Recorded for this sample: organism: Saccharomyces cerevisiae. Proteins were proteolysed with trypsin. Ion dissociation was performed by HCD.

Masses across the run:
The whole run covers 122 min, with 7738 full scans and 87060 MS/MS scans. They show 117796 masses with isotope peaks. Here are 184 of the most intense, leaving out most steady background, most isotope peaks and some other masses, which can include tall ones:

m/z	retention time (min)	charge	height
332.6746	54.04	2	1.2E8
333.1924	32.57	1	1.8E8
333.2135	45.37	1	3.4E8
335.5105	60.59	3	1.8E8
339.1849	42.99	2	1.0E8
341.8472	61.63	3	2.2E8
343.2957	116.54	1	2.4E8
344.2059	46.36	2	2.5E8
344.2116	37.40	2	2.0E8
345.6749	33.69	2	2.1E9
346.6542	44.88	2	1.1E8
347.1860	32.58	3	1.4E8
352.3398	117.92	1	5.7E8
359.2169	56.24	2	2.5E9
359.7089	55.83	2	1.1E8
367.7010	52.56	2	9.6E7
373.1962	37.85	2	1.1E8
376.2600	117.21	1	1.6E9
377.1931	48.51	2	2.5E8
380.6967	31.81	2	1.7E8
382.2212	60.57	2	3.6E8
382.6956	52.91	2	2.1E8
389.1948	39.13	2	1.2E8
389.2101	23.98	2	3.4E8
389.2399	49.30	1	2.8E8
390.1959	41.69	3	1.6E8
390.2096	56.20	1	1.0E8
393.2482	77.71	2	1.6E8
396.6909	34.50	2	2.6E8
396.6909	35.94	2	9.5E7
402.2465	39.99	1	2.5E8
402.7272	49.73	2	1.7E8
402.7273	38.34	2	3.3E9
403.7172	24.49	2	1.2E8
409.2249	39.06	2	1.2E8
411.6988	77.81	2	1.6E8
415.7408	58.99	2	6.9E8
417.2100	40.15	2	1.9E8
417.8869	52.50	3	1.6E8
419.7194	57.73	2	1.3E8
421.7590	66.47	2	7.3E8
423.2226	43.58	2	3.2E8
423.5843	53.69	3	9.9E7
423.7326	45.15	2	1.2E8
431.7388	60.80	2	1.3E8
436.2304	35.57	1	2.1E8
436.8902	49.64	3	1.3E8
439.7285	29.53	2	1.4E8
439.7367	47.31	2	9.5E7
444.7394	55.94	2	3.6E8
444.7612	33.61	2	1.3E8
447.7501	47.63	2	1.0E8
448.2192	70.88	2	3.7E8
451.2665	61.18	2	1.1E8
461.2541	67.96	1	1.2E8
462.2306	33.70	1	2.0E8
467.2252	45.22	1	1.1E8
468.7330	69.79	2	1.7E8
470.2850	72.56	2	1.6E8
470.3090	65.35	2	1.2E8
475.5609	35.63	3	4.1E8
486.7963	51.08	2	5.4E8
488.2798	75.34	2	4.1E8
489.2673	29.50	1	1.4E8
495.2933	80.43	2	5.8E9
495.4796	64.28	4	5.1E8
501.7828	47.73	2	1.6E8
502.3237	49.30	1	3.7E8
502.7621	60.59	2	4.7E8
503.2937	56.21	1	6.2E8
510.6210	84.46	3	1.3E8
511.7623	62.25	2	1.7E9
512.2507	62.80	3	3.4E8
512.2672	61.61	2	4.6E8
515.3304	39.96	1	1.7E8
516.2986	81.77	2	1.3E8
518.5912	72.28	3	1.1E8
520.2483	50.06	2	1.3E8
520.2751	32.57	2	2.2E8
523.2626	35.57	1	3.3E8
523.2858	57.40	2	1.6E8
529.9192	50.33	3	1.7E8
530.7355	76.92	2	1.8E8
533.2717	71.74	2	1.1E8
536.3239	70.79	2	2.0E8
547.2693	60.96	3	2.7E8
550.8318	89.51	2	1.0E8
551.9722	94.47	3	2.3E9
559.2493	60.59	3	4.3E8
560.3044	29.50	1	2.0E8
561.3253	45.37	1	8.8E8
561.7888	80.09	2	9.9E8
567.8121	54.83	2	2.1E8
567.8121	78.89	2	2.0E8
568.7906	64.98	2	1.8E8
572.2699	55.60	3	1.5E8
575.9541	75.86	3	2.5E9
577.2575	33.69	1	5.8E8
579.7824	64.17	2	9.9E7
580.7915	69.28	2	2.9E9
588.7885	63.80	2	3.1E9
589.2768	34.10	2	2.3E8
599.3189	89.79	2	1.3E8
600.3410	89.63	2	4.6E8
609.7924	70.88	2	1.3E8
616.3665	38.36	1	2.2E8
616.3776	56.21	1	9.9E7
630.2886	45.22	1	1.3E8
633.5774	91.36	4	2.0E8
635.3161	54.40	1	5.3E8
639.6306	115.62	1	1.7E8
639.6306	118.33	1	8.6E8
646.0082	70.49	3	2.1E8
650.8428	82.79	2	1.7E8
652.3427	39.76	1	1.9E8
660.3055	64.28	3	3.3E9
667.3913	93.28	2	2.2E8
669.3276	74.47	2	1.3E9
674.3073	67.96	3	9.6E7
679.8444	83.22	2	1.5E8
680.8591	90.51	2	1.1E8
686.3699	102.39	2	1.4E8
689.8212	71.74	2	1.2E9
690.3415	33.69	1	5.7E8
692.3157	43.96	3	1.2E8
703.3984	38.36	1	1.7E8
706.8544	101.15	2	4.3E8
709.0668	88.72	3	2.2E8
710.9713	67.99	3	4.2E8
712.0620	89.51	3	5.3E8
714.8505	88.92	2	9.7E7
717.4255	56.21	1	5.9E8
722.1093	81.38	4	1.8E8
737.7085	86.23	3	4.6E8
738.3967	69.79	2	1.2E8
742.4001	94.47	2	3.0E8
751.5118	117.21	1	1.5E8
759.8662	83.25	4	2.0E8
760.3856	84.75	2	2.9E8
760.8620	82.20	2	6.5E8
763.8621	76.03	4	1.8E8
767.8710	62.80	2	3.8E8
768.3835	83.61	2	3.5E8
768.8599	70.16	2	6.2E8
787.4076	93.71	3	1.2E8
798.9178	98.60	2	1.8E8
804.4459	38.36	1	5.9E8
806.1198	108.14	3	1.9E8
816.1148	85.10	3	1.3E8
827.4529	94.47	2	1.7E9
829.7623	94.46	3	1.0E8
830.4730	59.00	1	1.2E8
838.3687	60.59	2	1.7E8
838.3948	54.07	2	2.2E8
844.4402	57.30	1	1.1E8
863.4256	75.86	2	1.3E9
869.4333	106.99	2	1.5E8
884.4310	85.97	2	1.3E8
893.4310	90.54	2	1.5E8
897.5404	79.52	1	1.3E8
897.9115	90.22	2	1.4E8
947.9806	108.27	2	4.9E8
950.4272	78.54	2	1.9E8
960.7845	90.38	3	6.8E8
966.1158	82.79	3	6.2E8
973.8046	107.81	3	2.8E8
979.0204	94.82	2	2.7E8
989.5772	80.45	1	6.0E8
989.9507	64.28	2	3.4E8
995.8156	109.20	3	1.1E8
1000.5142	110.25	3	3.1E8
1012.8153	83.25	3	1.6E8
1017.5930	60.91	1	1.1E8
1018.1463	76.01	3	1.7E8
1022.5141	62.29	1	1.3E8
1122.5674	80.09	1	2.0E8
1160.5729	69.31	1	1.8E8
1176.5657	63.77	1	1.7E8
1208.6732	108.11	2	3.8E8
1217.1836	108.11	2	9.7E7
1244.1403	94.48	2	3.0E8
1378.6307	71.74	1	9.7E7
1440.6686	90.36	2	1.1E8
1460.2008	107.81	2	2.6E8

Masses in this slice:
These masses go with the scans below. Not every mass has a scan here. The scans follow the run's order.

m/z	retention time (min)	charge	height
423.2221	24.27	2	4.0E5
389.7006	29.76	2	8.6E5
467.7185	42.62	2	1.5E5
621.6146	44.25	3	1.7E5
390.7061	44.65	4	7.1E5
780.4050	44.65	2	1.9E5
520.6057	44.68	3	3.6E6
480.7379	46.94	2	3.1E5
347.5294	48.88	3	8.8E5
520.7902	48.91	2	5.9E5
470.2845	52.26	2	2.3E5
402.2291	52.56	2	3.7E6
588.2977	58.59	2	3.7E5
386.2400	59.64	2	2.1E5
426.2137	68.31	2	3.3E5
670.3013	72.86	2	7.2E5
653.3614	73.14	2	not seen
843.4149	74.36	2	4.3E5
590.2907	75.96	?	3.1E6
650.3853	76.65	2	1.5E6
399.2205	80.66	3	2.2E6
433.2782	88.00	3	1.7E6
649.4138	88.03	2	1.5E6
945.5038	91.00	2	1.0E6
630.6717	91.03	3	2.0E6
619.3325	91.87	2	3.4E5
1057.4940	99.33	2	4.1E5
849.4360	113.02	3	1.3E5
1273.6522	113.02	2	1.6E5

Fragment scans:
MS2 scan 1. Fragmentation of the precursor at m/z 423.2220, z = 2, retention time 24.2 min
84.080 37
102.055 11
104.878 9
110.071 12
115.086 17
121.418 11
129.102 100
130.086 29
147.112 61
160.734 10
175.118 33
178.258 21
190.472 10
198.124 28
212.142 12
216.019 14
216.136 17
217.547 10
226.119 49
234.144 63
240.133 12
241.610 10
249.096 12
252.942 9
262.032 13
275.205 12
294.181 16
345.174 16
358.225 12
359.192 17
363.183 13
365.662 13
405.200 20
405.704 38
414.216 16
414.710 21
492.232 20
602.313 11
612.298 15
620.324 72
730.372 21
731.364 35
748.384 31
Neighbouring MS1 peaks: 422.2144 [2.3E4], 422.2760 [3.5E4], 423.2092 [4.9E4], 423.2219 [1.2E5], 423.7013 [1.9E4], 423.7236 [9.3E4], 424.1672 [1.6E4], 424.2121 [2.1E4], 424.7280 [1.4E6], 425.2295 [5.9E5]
Peptide candidates:
1. PQKEESK	confident
Peak annotations: Imm-K-NH3 84.080, Imm-E 102.055, y1-H2O 129.102, y1-NH3 130.086, y1 147.112, a2 198.124, y2-H2O 216.136, b2 226.119, y2 234.144, y3-H2O 345.174, y3 363.183, precursor-H2O++ 414.216, precursor-NH3++ 414.710, y4 492.232, y5-H2O 602.313, b5 612.298, y5 620.324, y6-H2O 730.372, y6 748.384

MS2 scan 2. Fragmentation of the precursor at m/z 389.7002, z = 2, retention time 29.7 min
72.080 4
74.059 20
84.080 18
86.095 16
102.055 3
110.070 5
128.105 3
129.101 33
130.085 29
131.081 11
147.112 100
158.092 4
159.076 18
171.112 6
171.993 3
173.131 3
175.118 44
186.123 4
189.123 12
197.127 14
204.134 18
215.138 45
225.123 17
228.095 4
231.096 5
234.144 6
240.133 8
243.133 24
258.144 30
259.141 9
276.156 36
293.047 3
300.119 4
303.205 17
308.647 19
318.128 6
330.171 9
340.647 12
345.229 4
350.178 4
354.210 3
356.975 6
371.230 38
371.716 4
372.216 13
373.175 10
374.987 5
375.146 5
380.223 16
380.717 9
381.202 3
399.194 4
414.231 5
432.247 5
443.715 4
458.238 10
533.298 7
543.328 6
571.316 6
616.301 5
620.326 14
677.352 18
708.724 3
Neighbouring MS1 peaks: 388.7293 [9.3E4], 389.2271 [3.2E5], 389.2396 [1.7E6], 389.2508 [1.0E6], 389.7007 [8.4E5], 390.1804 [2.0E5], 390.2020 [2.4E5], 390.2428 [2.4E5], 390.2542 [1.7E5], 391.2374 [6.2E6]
Peptide candidates:
1. TGSTEVGK	confident
Peak annotations: Imm-V 72.080, a1 74.059, Imm-K-NH3 84.080, Imm-E 102.055, y1-H2O 129.101, y1-NH3 130.085, a2 131.081, y1 147.112, b2 159.076, y2-H2O 186.123, y2 204.134, b3-H2O 228.095, y5-H2O++ 258.144, internal STE-H2O 300.119, y3 303.205, internal STE 318.128, y7-H2O++ 330.171, y4-H2O 414.231, y4 432.247, y5 533.298, y6 620.326, y7 677.352

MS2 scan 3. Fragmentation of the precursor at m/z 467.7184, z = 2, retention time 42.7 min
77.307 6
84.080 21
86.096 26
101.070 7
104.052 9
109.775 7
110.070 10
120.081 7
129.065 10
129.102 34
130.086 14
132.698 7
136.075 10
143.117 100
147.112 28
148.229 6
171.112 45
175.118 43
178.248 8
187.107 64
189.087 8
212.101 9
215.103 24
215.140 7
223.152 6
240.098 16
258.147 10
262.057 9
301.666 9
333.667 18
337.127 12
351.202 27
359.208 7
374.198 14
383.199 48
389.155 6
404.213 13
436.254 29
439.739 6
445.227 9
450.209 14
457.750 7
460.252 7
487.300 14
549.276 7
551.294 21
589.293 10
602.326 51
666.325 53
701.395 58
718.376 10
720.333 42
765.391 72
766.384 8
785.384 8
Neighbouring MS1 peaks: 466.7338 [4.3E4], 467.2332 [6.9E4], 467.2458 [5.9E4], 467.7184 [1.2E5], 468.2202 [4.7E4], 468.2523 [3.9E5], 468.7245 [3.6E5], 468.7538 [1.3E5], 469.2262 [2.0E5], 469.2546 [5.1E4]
Peptide candidates:
1. DVMEQQGK	fairly confident
Peak annotations: Imm-K-NH3 84.080, Imm-Q 101.070, Imm-M 104.052, y1-H2O 129.102, y1-NH3 130.086, y1 147.112, a2 187.107, b2 215.103, y4 460.252, y5 589.293, y6 720.333

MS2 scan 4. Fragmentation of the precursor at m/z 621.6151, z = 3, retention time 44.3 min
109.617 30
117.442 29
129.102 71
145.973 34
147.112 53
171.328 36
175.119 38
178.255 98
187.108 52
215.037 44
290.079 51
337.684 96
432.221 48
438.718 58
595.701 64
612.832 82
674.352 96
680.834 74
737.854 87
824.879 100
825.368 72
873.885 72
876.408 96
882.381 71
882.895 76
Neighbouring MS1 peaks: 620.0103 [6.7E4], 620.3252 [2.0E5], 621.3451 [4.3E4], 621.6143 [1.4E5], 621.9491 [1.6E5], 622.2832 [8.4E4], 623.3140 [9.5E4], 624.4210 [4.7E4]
Peptide candidates:
1. VDC[+71.0371]NNQELSN[+0.9840]NKQER	leaning
2. VDC[+71.0371]NNQELSNN[+0.9840]KQER	doubtful
The peaks do not settle the modification site.
Peak annotations (top candidate): y1 175.119, a2 187.108, internal DC[+71.0371] 290.079, y5++ 337.684, y3 432.221, y7++ 438.718, y5 674.352, y11++ 680.834, y12++ 737.854, y13++ 824.879, y14-NH3++ 873.885, y7 876.408, y14++ 882.381

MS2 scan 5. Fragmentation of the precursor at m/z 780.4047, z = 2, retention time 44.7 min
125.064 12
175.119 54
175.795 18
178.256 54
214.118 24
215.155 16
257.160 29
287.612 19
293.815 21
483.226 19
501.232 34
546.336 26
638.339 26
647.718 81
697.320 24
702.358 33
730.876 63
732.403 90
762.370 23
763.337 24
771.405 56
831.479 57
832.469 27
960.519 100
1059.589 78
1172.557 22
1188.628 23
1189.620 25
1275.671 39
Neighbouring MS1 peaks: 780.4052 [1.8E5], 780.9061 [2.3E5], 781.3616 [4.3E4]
Peptide candidates:
1. VGGASEVEVGEKKDR	confident
Peak annotations: y1 175.119, b3 214.118, b6-H2O 483.226, b6 501.232, y4 546.336, y11++ 638.339, y13++ 702.358, y14++ 730.876, y6 732.403, precursor-H2O++ 771.405, y7 831.479, y8 960.519, y9 1059.589, y10 1188.628, y11 1275.671

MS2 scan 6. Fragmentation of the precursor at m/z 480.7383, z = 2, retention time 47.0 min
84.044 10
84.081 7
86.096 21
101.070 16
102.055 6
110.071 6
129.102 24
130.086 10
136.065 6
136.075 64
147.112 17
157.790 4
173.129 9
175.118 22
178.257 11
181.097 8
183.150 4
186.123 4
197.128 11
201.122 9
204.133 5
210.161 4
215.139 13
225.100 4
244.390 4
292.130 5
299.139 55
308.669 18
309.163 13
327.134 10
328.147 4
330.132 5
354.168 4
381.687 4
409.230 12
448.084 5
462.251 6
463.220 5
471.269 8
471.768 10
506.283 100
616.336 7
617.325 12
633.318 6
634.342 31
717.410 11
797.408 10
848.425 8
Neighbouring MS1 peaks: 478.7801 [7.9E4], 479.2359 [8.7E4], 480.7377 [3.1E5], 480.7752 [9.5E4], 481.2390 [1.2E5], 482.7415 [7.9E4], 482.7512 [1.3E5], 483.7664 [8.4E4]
Peptide candidates:
1. YYQPPHR	confident
Peak annotations: Imm-Q-NH3 84.044, Imm-Q 101.070, Imm-H 110.071, Imm-Y 136.075, y1 175.118, internal YQ 292.130, a2 299.139, y5-NH3++ 309.163, b2 327.134, y3 409.230, y4 506.283, y5 634.342, y6 797.408

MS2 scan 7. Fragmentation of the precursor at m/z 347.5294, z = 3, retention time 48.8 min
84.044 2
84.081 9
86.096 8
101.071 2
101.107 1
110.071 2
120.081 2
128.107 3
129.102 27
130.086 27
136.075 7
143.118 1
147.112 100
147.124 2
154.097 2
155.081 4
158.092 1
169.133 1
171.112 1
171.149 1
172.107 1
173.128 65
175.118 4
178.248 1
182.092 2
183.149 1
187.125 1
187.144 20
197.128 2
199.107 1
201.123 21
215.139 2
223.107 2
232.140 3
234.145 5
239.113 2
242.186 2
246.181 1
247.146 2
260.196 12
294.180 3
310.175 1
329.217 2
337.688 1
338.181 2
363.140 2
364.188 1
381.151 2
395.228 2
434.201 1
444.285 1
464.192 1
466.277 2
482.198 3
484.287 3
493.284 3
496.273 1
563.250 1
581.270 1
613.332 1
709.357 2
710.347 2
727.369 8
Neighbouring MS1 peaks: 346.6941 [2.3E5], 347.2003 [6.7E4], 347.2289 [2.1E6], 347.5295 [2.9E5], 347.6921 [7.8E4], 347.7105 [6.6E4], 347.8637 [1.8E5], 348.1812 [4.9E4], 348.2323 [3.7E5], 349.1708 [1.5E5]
Peptide candidates:
1. VTINEHTVK	confident
Peak annotations: Imm-E-H2O 84.044, Imm-K-NH3 84.081, Imm-L/I 86.096, Imm-K 101.107, Imm-H 110.071, y1-H2O 129.102, y1-NH3 130.086, y1 147.112, a2 173.128, internal TI-CO 187.144, internal TI-H2O 197.128, b2 201.123, internal TI 215.139, internal HT 239.113, y2 246.181, y3-H2O 329.217, internal HTV 338.181, internal NEH-H2O 363.140, y6++ 364.188, internal NEH 381.151, y4-H2O 466.277, internal NEHT 482.198, y4 484.287, y5 613.332, y6-H2O 709.357, y6-NH3 710.347, y6 727.369

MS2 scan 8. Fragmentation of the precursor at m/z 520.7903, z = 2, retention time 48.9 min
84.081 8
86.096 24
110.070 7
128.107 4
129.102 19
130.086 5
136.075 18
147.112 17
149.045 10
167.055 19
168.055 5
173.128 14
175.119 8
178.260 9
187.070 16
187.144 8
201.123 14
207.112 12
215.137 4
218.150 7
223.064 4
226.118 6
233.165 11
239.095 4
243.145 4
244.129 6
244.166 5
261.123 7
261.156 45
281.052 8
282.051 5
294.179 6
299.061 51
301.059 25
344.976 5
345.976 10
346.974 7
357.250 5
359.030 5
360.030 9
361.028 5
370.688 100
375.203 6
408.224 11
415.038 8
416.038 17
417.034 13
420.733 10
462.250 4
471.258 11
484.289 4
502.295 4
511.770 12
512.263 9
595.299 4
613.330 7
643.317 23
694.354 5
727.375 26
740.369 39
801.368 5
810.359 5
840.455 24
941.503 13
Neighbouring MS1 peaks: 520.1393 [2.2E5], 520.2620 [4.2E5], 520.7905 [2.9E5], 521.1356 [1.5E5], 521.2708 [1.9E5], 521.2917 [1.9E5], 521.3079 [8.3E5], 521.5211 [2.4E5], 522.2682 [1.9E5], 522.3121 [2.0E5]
The same neutral mass as scan 7, at another charge and at about the same time. The peaks in common include that scan's b2, y1, y4, y5 and y6.
Peptide candidates:
1. VTINEHTVK	confident
Peak annotations: Imm-K-NH3 84.081, Imm-L/I 86.096, Imm-H 110.070, y1-H2O 129.102, y1-NH3 130.086, y1 147.112, a2 173.128, b2 201.123, y7++ 420.733, y8-H2O++ 462.250, y8++ 471.258, y4 484.289, y5 613.330, b6 694.354, y6 727.375, y7 840.455, y8 941.503

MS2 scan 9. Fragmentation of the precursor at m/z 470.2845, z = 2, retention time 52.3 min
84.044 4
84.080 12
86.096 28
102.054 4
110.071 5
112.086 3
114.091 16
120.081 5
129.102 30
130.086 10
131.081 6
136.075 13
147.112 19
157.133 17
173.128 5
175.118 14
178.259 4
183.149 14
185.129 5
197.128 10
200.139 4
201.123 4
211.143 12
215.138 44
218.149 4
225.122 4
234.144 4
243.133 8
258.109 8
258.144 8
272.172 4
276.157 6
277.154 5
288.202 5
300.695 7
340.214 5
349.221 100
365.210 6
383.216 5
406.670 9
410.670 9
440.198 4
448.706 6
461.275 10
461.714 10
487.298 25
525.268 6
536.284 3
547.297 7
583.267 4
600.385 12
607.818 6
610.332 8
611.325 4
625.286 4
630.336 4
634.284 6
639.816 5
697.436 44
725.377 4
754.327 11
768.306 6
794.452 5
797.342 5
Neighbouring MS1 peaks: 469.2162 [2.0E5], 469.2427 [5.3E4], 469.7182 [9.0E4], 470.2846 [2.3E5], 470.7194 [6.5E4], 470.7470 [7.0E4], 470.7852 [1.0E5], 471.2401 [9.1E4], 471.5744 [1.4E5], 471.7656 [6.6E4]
Peptide candidates:
1. EIPLSKPR	leaning
Peak annotations: Imm-E-H2O 84.044, Imm-K-NH3 84.080, Imm-L/I 86.096, a1 102.054, Imm-R-NH3 112.086, internal LS-CO 173.128, y1 175.118, internal IP-CO 183.149, internal LS 201.123, internal IP 211.143, a2 215.138, b2-H2O 225.122, b2 243.133, y2 272.172, y5++ 300.695, y6-H2O++ 340.214, y6++ 349.221, precursor-H2O++ 461.275, y4 487.298, y5 600.385, y6 697.436

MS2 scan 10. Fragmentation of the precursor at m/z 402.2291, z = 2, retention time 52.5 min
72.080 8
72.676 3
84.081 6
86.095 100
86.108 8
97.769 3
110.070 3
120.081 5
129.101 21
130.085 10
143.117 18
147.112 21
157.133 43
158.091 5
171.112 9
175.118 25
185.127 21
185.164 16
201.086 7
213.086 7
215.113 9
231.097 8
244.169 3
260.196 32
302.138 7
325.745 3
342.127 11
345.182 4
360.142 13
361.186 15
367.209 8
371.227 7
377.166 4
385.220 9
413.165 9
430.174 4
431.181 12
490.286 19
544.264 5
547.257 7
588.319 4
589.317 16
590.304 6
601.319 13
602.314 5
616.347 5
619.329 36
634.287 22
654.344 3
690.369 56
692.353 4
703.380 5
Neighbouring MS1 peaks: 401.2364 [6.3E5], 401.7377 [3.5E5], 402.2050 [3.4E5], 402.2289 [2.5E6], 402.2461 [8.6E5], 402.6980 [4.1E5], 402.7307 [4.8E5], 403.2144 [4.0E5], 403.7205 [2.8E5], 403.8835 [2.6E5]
Peptide candidates:
1. LAETEIK	leaning
Peak annotations: Imm-K-NH3 84.081, Imm-L/I 86.095, y1-H2O 129.101, y1-NH3 130.085, y1 147.112, a2 157.133, b2 185.127, internal AE 201.086, internal ET-H2O 213.086, internal ET 231.097, y2 260.196, internal ETE-H2O 342.127, internal ETE 360.142, y3-H2O 371.227, y4 490.286, b5 544.264, y5-H2O 601.319, y5-NH3 602.314, y5 619.329, y6 690.369

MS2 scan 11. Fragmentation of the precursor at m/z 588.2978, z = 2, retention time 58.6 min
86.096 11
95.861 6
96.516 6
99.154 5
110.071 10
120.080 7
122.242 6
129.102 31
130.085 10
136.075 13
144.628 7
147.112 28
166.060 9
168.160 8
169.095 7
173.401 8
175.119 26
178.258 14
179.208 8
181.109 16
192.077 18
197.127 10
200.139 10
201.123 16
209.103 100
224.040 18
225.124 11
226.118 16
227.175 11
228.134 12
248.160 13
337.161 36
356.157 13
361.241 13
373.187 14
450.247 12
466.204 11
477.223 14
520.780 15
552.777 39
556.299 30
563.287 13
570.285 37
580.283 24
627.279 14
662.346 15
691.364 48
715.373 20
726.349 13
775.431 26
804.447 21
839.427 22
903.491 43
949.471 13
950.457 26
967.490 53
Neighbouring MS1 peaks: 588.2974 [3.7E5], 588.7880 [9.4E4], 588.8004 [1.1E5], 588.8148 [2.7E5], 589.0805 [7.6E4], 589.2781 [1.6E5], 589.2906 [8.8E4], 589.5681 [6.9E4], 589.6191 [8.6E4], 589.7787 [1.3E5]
Peptide candidates:
1. AHQLVMEGYK	fairly confident
Peak annotations: Imm-L/I 86.096, Imm-H 110.071, y1-H2O 129.102, y1-NH3 130.085, Imm-Y 136.075, y1 147.112, a2 181.109, b2 209.103, b3 337.161, b4 450.247, y9++ 552.777, y5 627.279, b6-H2O 662.346, y6 726.349, y7 839.427, y8-H2O 949.471, y8-NH3 950.457, y8 967.490

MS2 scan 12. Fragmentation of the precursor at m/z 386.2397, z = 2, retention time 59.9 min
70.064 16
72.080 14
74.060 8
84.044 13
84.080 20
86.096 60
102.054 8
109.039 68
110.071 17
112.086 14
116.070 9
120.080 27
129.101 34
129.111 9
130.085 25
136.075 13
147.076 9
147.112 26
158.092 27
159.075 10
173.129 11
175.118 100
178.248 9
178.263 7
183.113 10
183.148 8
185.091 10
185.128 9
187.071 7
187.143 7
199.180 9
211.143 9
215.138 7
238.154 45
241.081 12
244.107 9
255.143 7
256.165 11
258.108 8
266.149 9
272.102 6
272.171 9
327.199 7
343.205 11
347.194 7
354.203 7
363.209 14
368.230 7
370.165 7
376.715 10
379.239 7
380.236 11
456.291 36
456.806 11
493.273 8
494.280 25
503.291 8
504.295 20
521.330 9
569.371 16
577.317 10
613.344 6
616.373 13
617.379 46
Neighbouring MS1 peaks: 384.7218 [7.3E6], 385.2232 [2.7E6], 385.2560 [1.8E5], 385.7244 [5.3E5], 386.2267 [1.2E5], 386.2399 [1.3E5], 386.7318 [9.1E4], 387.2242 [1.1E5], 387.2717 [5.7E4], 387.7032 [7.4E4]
Peptide candidates:
1. TTILAPR	confident
Peak annotations: Imm-P 70.064, a1 74.060, Imm-L/I 86.096, Imm-R-NH3 112.086, Imm-R 129.111, y1-NH3 158.092, y1 175.118, b2-H2O 185.091, y2-NH3 255.143, y2 272.171, y6-NH3++ 327.199, y3 343.205, y4 456.291, y5 569.371

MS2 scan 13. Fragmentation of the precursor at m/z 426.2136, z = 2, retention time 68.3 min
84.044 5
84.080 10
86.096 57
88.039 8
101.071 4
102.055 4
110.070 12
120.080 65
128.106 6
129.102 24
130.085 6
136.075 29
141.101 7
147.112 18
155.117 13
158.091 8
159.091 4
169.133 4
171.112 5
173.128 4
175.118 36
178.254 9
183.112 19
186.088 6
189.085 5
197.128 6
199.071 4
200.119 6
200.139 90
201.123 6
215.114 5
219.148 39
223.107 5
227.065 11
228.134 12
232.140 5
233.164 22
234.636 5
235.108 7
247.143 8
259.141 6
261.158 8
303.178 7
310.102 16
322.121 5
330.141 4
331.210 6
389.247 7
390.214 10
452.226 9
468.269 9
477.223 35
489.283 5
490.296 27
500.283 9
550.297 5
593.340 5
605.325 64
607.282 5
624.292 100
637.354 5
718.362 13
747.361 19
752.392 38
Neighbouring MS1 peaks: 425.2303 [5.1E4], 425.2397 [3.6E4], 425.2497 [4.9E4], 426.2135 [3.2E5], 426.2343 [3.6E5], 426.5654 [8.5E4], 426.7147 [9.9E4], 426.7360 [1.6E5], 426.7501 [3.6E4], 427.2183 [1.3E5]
Peptide candidates:
1. NIFC[+71.0371]AGR	fairly confident
Peak annotations: Imm-L/I 86.096, Imm-F 120.080, y1-NH3 158.091, y1 175.118, a2 200.139, y2-NH3 215.114, b2 228.134, y2 232.140, internal IF-CO 233.164, internal IF 261.158, y3 303.178, internal FC[+71.0371] 322.121, y4 477.223, y5 624.292

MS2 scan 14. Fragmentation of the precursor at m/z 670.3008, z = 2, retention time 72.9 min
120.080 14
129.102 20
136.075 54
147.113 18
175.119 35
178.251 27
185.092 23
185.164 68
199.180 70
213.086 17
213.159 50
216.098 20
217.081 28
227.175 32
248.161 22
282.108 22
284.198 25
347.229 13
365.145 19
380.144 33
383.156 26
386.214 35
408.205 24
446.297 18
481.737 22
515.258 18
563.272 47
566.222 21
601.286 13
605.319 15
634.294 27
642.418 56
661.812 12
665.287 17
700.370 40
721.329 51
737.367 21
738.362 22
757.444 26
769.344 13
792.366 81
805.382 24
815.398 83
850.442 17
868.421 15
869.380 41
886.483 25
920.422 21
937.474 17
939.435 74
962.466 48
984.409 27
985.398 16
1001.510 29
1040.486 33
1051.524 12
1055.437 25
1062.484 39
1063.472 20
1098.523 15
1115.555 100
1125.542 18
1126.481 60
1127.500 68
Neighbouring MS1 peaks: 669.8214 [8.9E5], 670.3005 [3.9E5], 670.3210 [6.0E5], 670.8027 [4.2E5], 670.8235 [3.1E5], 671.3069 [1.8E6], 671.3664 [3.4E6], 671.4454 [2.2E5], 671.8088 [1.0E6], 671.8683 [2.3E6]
Peptide candidates:
1. DPSTFASGC[+71.0371]LDR	fairly confident
Peak annotations: Imm-F 120.080, y1 175.119, a2 185.092, b2 213.086, internal ASG 216.098, b3-H2O 282.108, b4-H2O 383.156, y5 634.294, y6 721.329, y7 792.366, y8 939.435, y9 1040.486, y10 1127.500

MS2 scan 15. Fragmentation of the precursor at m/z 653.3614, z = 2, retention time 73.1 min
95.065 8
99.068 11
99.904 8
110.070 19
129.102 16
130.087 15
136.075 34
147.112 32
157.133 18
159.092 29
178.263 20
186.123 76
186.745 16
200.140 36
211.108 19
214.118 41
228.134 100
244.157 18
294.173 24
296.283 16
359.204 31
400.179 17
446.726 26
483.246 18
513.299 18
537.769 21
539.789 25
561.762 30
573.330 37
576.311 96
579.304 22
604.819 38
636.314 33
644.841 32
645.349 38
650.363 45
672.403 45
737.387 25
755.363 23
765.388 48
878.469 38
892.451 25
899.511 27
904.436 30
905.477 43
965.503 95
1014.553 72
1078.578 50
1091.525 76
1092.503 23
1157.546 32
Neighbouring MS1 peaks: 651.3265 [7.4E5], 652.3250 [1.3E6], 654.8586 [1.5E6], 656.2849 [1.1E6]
Peptide candidates:
1. INISIDYKPSR	confident
Peak annotations: Imm-Y 136.075, a2 200.140, b2-NH3 211.108, b2 228.134, y3 359.204, y9++ 539.789, precursor-NH3++ 644.841, y5 650.363, y6 765.388, y7 878.469, y8 965.503, y9 1078.578

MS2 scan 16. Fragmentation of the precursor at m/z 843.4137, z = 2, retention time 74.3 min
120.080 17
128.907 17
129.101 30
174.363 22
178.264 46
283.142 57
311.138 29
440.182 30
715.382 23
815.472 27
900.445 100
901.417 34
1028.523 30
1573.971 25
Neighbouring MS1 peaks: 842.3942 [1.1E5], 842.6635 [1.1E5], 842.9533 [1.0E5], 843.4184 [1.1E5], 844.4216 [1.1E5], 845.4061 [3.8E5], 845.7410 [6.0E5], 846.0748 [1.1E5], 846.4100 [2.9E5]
Peptide candidates:
1. FYEFAKPNDENALK	fairly confident
Peak annotations: Imm-F 120.080, y1-H2O 129.101, a2 283.142, b2 311.138, b3 440.182, y8 900.445, y9 1028.523

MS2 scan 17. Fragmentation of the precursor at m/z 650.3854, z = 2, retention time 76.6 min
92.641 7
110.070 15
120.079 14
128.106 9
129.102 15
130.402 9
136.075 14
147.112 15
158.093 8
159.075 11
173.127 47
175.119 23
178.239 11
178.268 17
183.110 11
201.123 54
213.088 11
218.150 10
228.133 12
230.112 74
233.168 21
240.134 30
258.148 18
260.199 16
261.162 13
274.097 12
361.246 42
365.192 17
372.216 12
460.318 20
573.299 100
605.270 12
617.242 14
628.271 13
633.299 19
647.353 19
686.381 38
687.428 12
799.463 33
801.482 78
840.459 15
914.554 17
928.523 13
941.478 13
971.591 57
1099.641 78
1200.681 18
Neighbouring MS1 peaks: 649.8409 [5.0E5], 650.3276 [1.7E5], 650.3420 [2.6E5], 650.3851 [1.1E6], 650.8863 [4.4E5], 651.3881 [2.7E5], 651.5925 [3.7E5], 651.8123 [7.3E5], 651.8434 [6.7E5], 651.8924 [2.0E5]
Peptide candidates:
1. VTGAGINQVVTLK	confident
Peak annotations: y1-H2O 129.102, y1 147.112, internal TG 159.075, a2 173.127, b2-H2O 183.110, b2 201.123, internal IN 228.133, internal TGA 230.112, b3-H2O 240.134, b3 258.148, y2 260.199, y3 361.246, y4 460.318, y6 687.428, y7 801.482, b9 840.459, y8 914.554, y9 971.591, y11 1099.641, y12 1200.681

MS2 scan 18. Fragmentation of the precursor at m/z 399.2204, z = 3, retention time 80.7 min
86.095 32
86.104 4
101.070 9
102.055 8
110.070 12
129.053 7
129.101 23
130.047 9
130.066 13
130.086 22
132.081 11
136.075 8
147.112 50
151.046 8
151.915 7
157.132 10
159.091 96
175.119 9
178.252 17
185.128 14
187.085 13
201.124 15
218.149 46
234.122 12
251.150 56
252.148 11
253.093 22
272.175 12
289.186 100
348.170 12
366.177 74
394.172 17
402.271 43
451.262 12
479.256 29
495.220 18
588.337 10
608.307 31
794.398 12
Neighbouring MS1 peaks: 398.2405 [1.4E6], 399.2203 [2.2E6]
Peptide candidates:
1. LHDLEWIAAK	confident
Peak annotations: Imm-L/I 86.095, Imm-E 102.055, Imm-H 110.070, y1-H2O 129.101, y1-NH3 130.086, y1 147.112, internal IA-CO 157.132, Imm-W 159.091, internal IA 185.128, y2-NH3 201.124, y2 218.149, b2 251.150, internal HD 253.093, y3 289.186, b3-H2O 348.170, b3 366.177, y4 402.271, b4 479.256, internal HDLE 495.220, b5 608.307

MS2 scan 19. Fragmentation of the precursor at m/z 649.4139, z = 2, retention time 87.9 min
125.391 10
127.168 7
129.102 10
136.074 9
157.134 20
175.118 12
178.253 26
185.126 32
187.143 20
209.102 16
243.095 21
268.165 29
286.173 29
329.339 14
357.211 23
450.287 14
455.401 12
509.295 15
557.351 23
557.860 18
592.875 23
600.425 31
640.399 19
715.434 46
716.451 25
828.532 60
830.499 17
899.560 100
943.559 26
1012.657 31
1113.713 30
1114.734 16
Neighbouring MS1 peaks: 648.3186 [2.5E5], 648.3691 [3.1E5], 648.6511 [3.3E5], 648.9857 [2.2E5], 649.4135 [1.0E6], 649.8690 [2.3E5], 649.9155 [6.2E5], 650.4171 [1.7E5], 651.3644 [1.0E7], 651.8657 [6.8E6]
Peptide candidates:
1. IATIALDIALKR	confident
Peak annotations: a2 157.134, y1 175.118, b2 185.126, b3-H2O 268.165, b3 286.173, internal ATIA 357.211, y8++ 450.287, y10++ 557.351, y11++ 592.875, y5 600.425, precursor-H2O++ 640.399, y6 715.434, y7 828.532, y8 899.560, y9 1012.657, y10 1113.713

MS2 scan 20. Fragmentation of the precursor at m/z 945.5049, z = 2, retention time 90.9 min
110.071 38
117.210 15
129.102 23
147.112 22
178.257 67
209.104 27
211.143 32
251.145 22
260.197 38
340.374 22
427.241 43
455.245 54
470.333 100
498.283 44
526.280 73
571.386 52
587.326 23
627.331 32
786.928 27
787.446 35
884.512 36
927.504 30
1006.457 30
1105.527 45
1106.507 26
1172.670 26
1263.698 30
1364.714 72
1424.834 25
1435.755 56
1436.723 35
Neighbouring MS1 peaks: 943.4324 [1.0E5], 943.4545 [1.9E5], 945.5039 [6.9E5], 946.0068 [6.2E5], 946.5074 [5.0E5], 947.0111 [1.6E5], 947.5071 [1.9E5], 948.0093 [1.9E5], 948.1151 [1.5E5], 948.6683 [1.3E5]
Peptide candidates:
1. GFLHATSEYVVDTPLIK	confident
Peak annotations: Imm-H 110.071, y1-H2O 129.102, y1 147.112, internal HA 209.104, internal PL 211.143, y2 260.197, b4 455.245, y4 470.333, a5 498.283, b5 526.280, y5 571.386, b6 627.331, y14++ 786.928, b9 1006.457, b10 1105.527, y11 1263.698, y12 1364.714, y13 1435.755

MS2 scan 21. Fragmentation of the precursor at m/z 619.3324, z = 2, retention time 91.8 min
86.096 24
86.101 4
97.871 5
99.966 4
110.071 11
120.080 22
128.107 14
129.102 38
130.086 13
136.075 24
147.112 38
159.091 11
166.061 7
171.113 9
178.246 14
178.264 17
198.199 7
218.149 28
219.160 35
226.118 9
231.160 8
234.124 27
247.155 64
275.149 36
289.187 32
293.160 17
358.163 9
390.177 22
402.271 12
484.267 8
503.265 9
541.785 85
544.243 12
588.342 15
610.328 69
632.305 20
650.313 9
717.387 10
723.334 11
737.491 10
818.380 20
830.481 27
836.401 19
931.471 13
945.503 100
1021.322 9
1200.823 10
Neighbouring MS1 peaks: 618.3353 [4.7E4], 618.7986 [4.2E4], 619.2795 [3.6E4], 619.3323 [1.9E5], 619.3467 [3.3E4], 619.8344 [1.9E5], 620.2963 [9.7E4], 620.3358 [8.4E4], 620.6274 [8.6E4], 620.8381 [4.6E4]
Compared with scan 18, the neutral mass is about 42.01 Da heavier. The peaks in common include scan 18's y1, y2, y3 and y4. Moved by the same mass: scan 18's b2 to 293.160, b5 to 650.313.
Peptide candidates:
1. (ac)-LHDLEWIAAK	fairly confident
Peak annotations: Imm-L/I 86.096, Imm-H 110.071, a1 128.107, y1-H2O 129.102, y1-NH3 130.086, y1 147.112, Imm-W 159.091, y2 218.149, b2-H2O 275.149, y3 289.187, b2 293.160, internal DLE 358.163, b3-H2O 390.177, y4 402.271, b4-H2O 503.265, y9++ 541.785, internal DLEW 544.243, precursor-H2O++ 610.328, b5-H2O 632.305, b5 650.313, y6 717.387, b6-H2O 818.380, y7 830.481, b7-H2O 931.471, y8 945.503

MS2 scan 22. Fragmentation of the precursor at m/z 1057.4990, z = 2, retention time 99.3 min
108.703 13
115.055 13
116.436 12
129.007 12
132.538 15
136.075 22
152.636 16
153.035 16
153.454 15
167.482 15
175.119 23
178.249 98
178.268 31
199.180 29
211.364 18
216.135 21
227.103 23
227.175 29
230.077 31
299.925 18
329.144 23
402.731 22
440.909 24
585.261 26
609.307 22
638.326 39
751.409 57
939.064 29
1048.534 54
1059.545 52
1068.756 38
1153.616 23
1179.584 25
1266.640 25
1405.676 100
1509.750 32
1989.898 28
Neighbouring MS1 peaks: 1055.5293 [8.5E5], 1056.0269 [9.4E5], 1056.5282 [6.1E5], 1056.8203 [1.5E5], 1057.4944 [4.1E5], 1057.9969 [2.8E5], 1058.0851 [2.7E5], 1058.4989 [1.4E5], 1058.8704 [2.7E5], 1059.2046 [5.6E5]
Peptide candidates:
1. NDVEFNEN(deam)GMLVLGSGVYR	leaning
Peak annotations: Imm-Y 136.075, y1 175.119, b2 230.077, b3 329.144, y6 638.326, y7 751.409, y12 1266.640, y14 1509.750

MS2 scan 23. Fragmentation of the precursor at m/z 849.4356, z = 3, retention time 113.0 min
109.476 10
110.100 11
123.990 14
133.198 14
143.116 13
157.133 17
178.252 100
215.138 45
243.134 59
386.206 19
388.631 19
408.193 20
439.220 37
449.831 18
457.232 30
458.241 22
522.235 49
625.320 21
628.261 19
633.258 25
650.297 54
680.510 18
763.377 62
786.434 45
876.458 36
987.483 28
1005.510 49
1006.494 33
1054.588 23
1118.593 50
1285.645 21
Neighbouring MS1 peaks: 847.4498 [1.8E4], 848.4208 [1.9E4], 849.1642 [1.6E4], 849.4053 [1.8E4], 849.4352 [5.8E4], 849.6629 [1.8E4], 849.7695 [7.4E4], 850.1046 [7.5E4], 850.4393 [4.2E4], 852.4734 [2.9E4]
Peptide candidates:
1. ELVDVSVEDLSEIIELIQNM(ox)NK	fairly confident
Peak annotations: a2 215.138, b2 243.134, y3 408.193, b4-H2O 439.220, b4 457.232, y4-CH4SO 458.241, y4 522.235, b6-H2O 625.320, y5-NH3 633.258, y5 650.297, y6 763.377, y7 876.458, y8-H2O 987.483, y8 1005.510, y9-CH4SO 1054.588, y9 1118.593

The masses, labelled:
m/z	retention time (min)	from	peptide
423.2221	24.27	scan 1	PQKEESK
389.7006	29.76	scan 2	TGSTEVGK
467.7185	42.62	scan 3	DVMEQQGK
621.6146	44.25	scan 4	VDC[+71.0371]NNQELSN[+0.9840]NKQER (site uncertain)
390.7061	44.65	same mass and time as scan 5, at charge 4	VGGASEVEVGEKKDR
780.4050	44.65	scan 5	VGGASEVEVGEKKDR
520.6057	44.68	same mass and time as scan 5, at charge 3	VGGASEVEVGEKKDR
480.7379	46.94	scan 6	YYQPPHR
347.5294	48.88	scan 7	VTINEHTVK
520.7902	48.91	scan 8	VTINEHTVK
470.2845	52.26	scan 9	EIPLSKPR (uncertain)
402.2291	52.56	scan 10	LAETEIK (uncertain)
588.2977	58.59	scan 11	AHQLVMEGYK
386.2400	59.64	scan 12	TTILAPR
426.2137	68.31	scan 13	NIFC[+71.0371]AGR
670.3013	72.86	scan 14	DPSTFASGC[+71.0371]LDR
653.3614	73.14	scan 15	INISIDYKPSR
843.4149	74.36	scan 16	FYEFAKPNDENALK
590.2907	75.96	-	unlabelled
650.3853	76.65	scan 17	VTGAGINQVVTLK
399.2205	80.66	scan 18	LHDLEWIAAK
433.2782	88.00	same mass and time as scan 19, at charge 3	IATIALDIALKR
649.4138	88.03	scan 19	IATIALDIALKR
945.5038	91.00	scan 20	GFLHATSEYVVDTPLIK
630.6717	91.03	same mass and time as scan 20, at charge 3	GFLHATSEYVVDTPLIK
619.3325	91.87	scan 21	(ac)-LHDLEWIAAK
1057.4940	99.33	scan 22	NDVEFNEN(deam)GMLVLGSGVYR (uncertain)
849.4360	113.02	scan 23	ELVDVSVEDLSEIIELIQNM(ox)NK
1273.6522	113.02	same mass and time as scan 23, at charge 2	ELVDVSVEDLSEIIELIQNM(ox)NK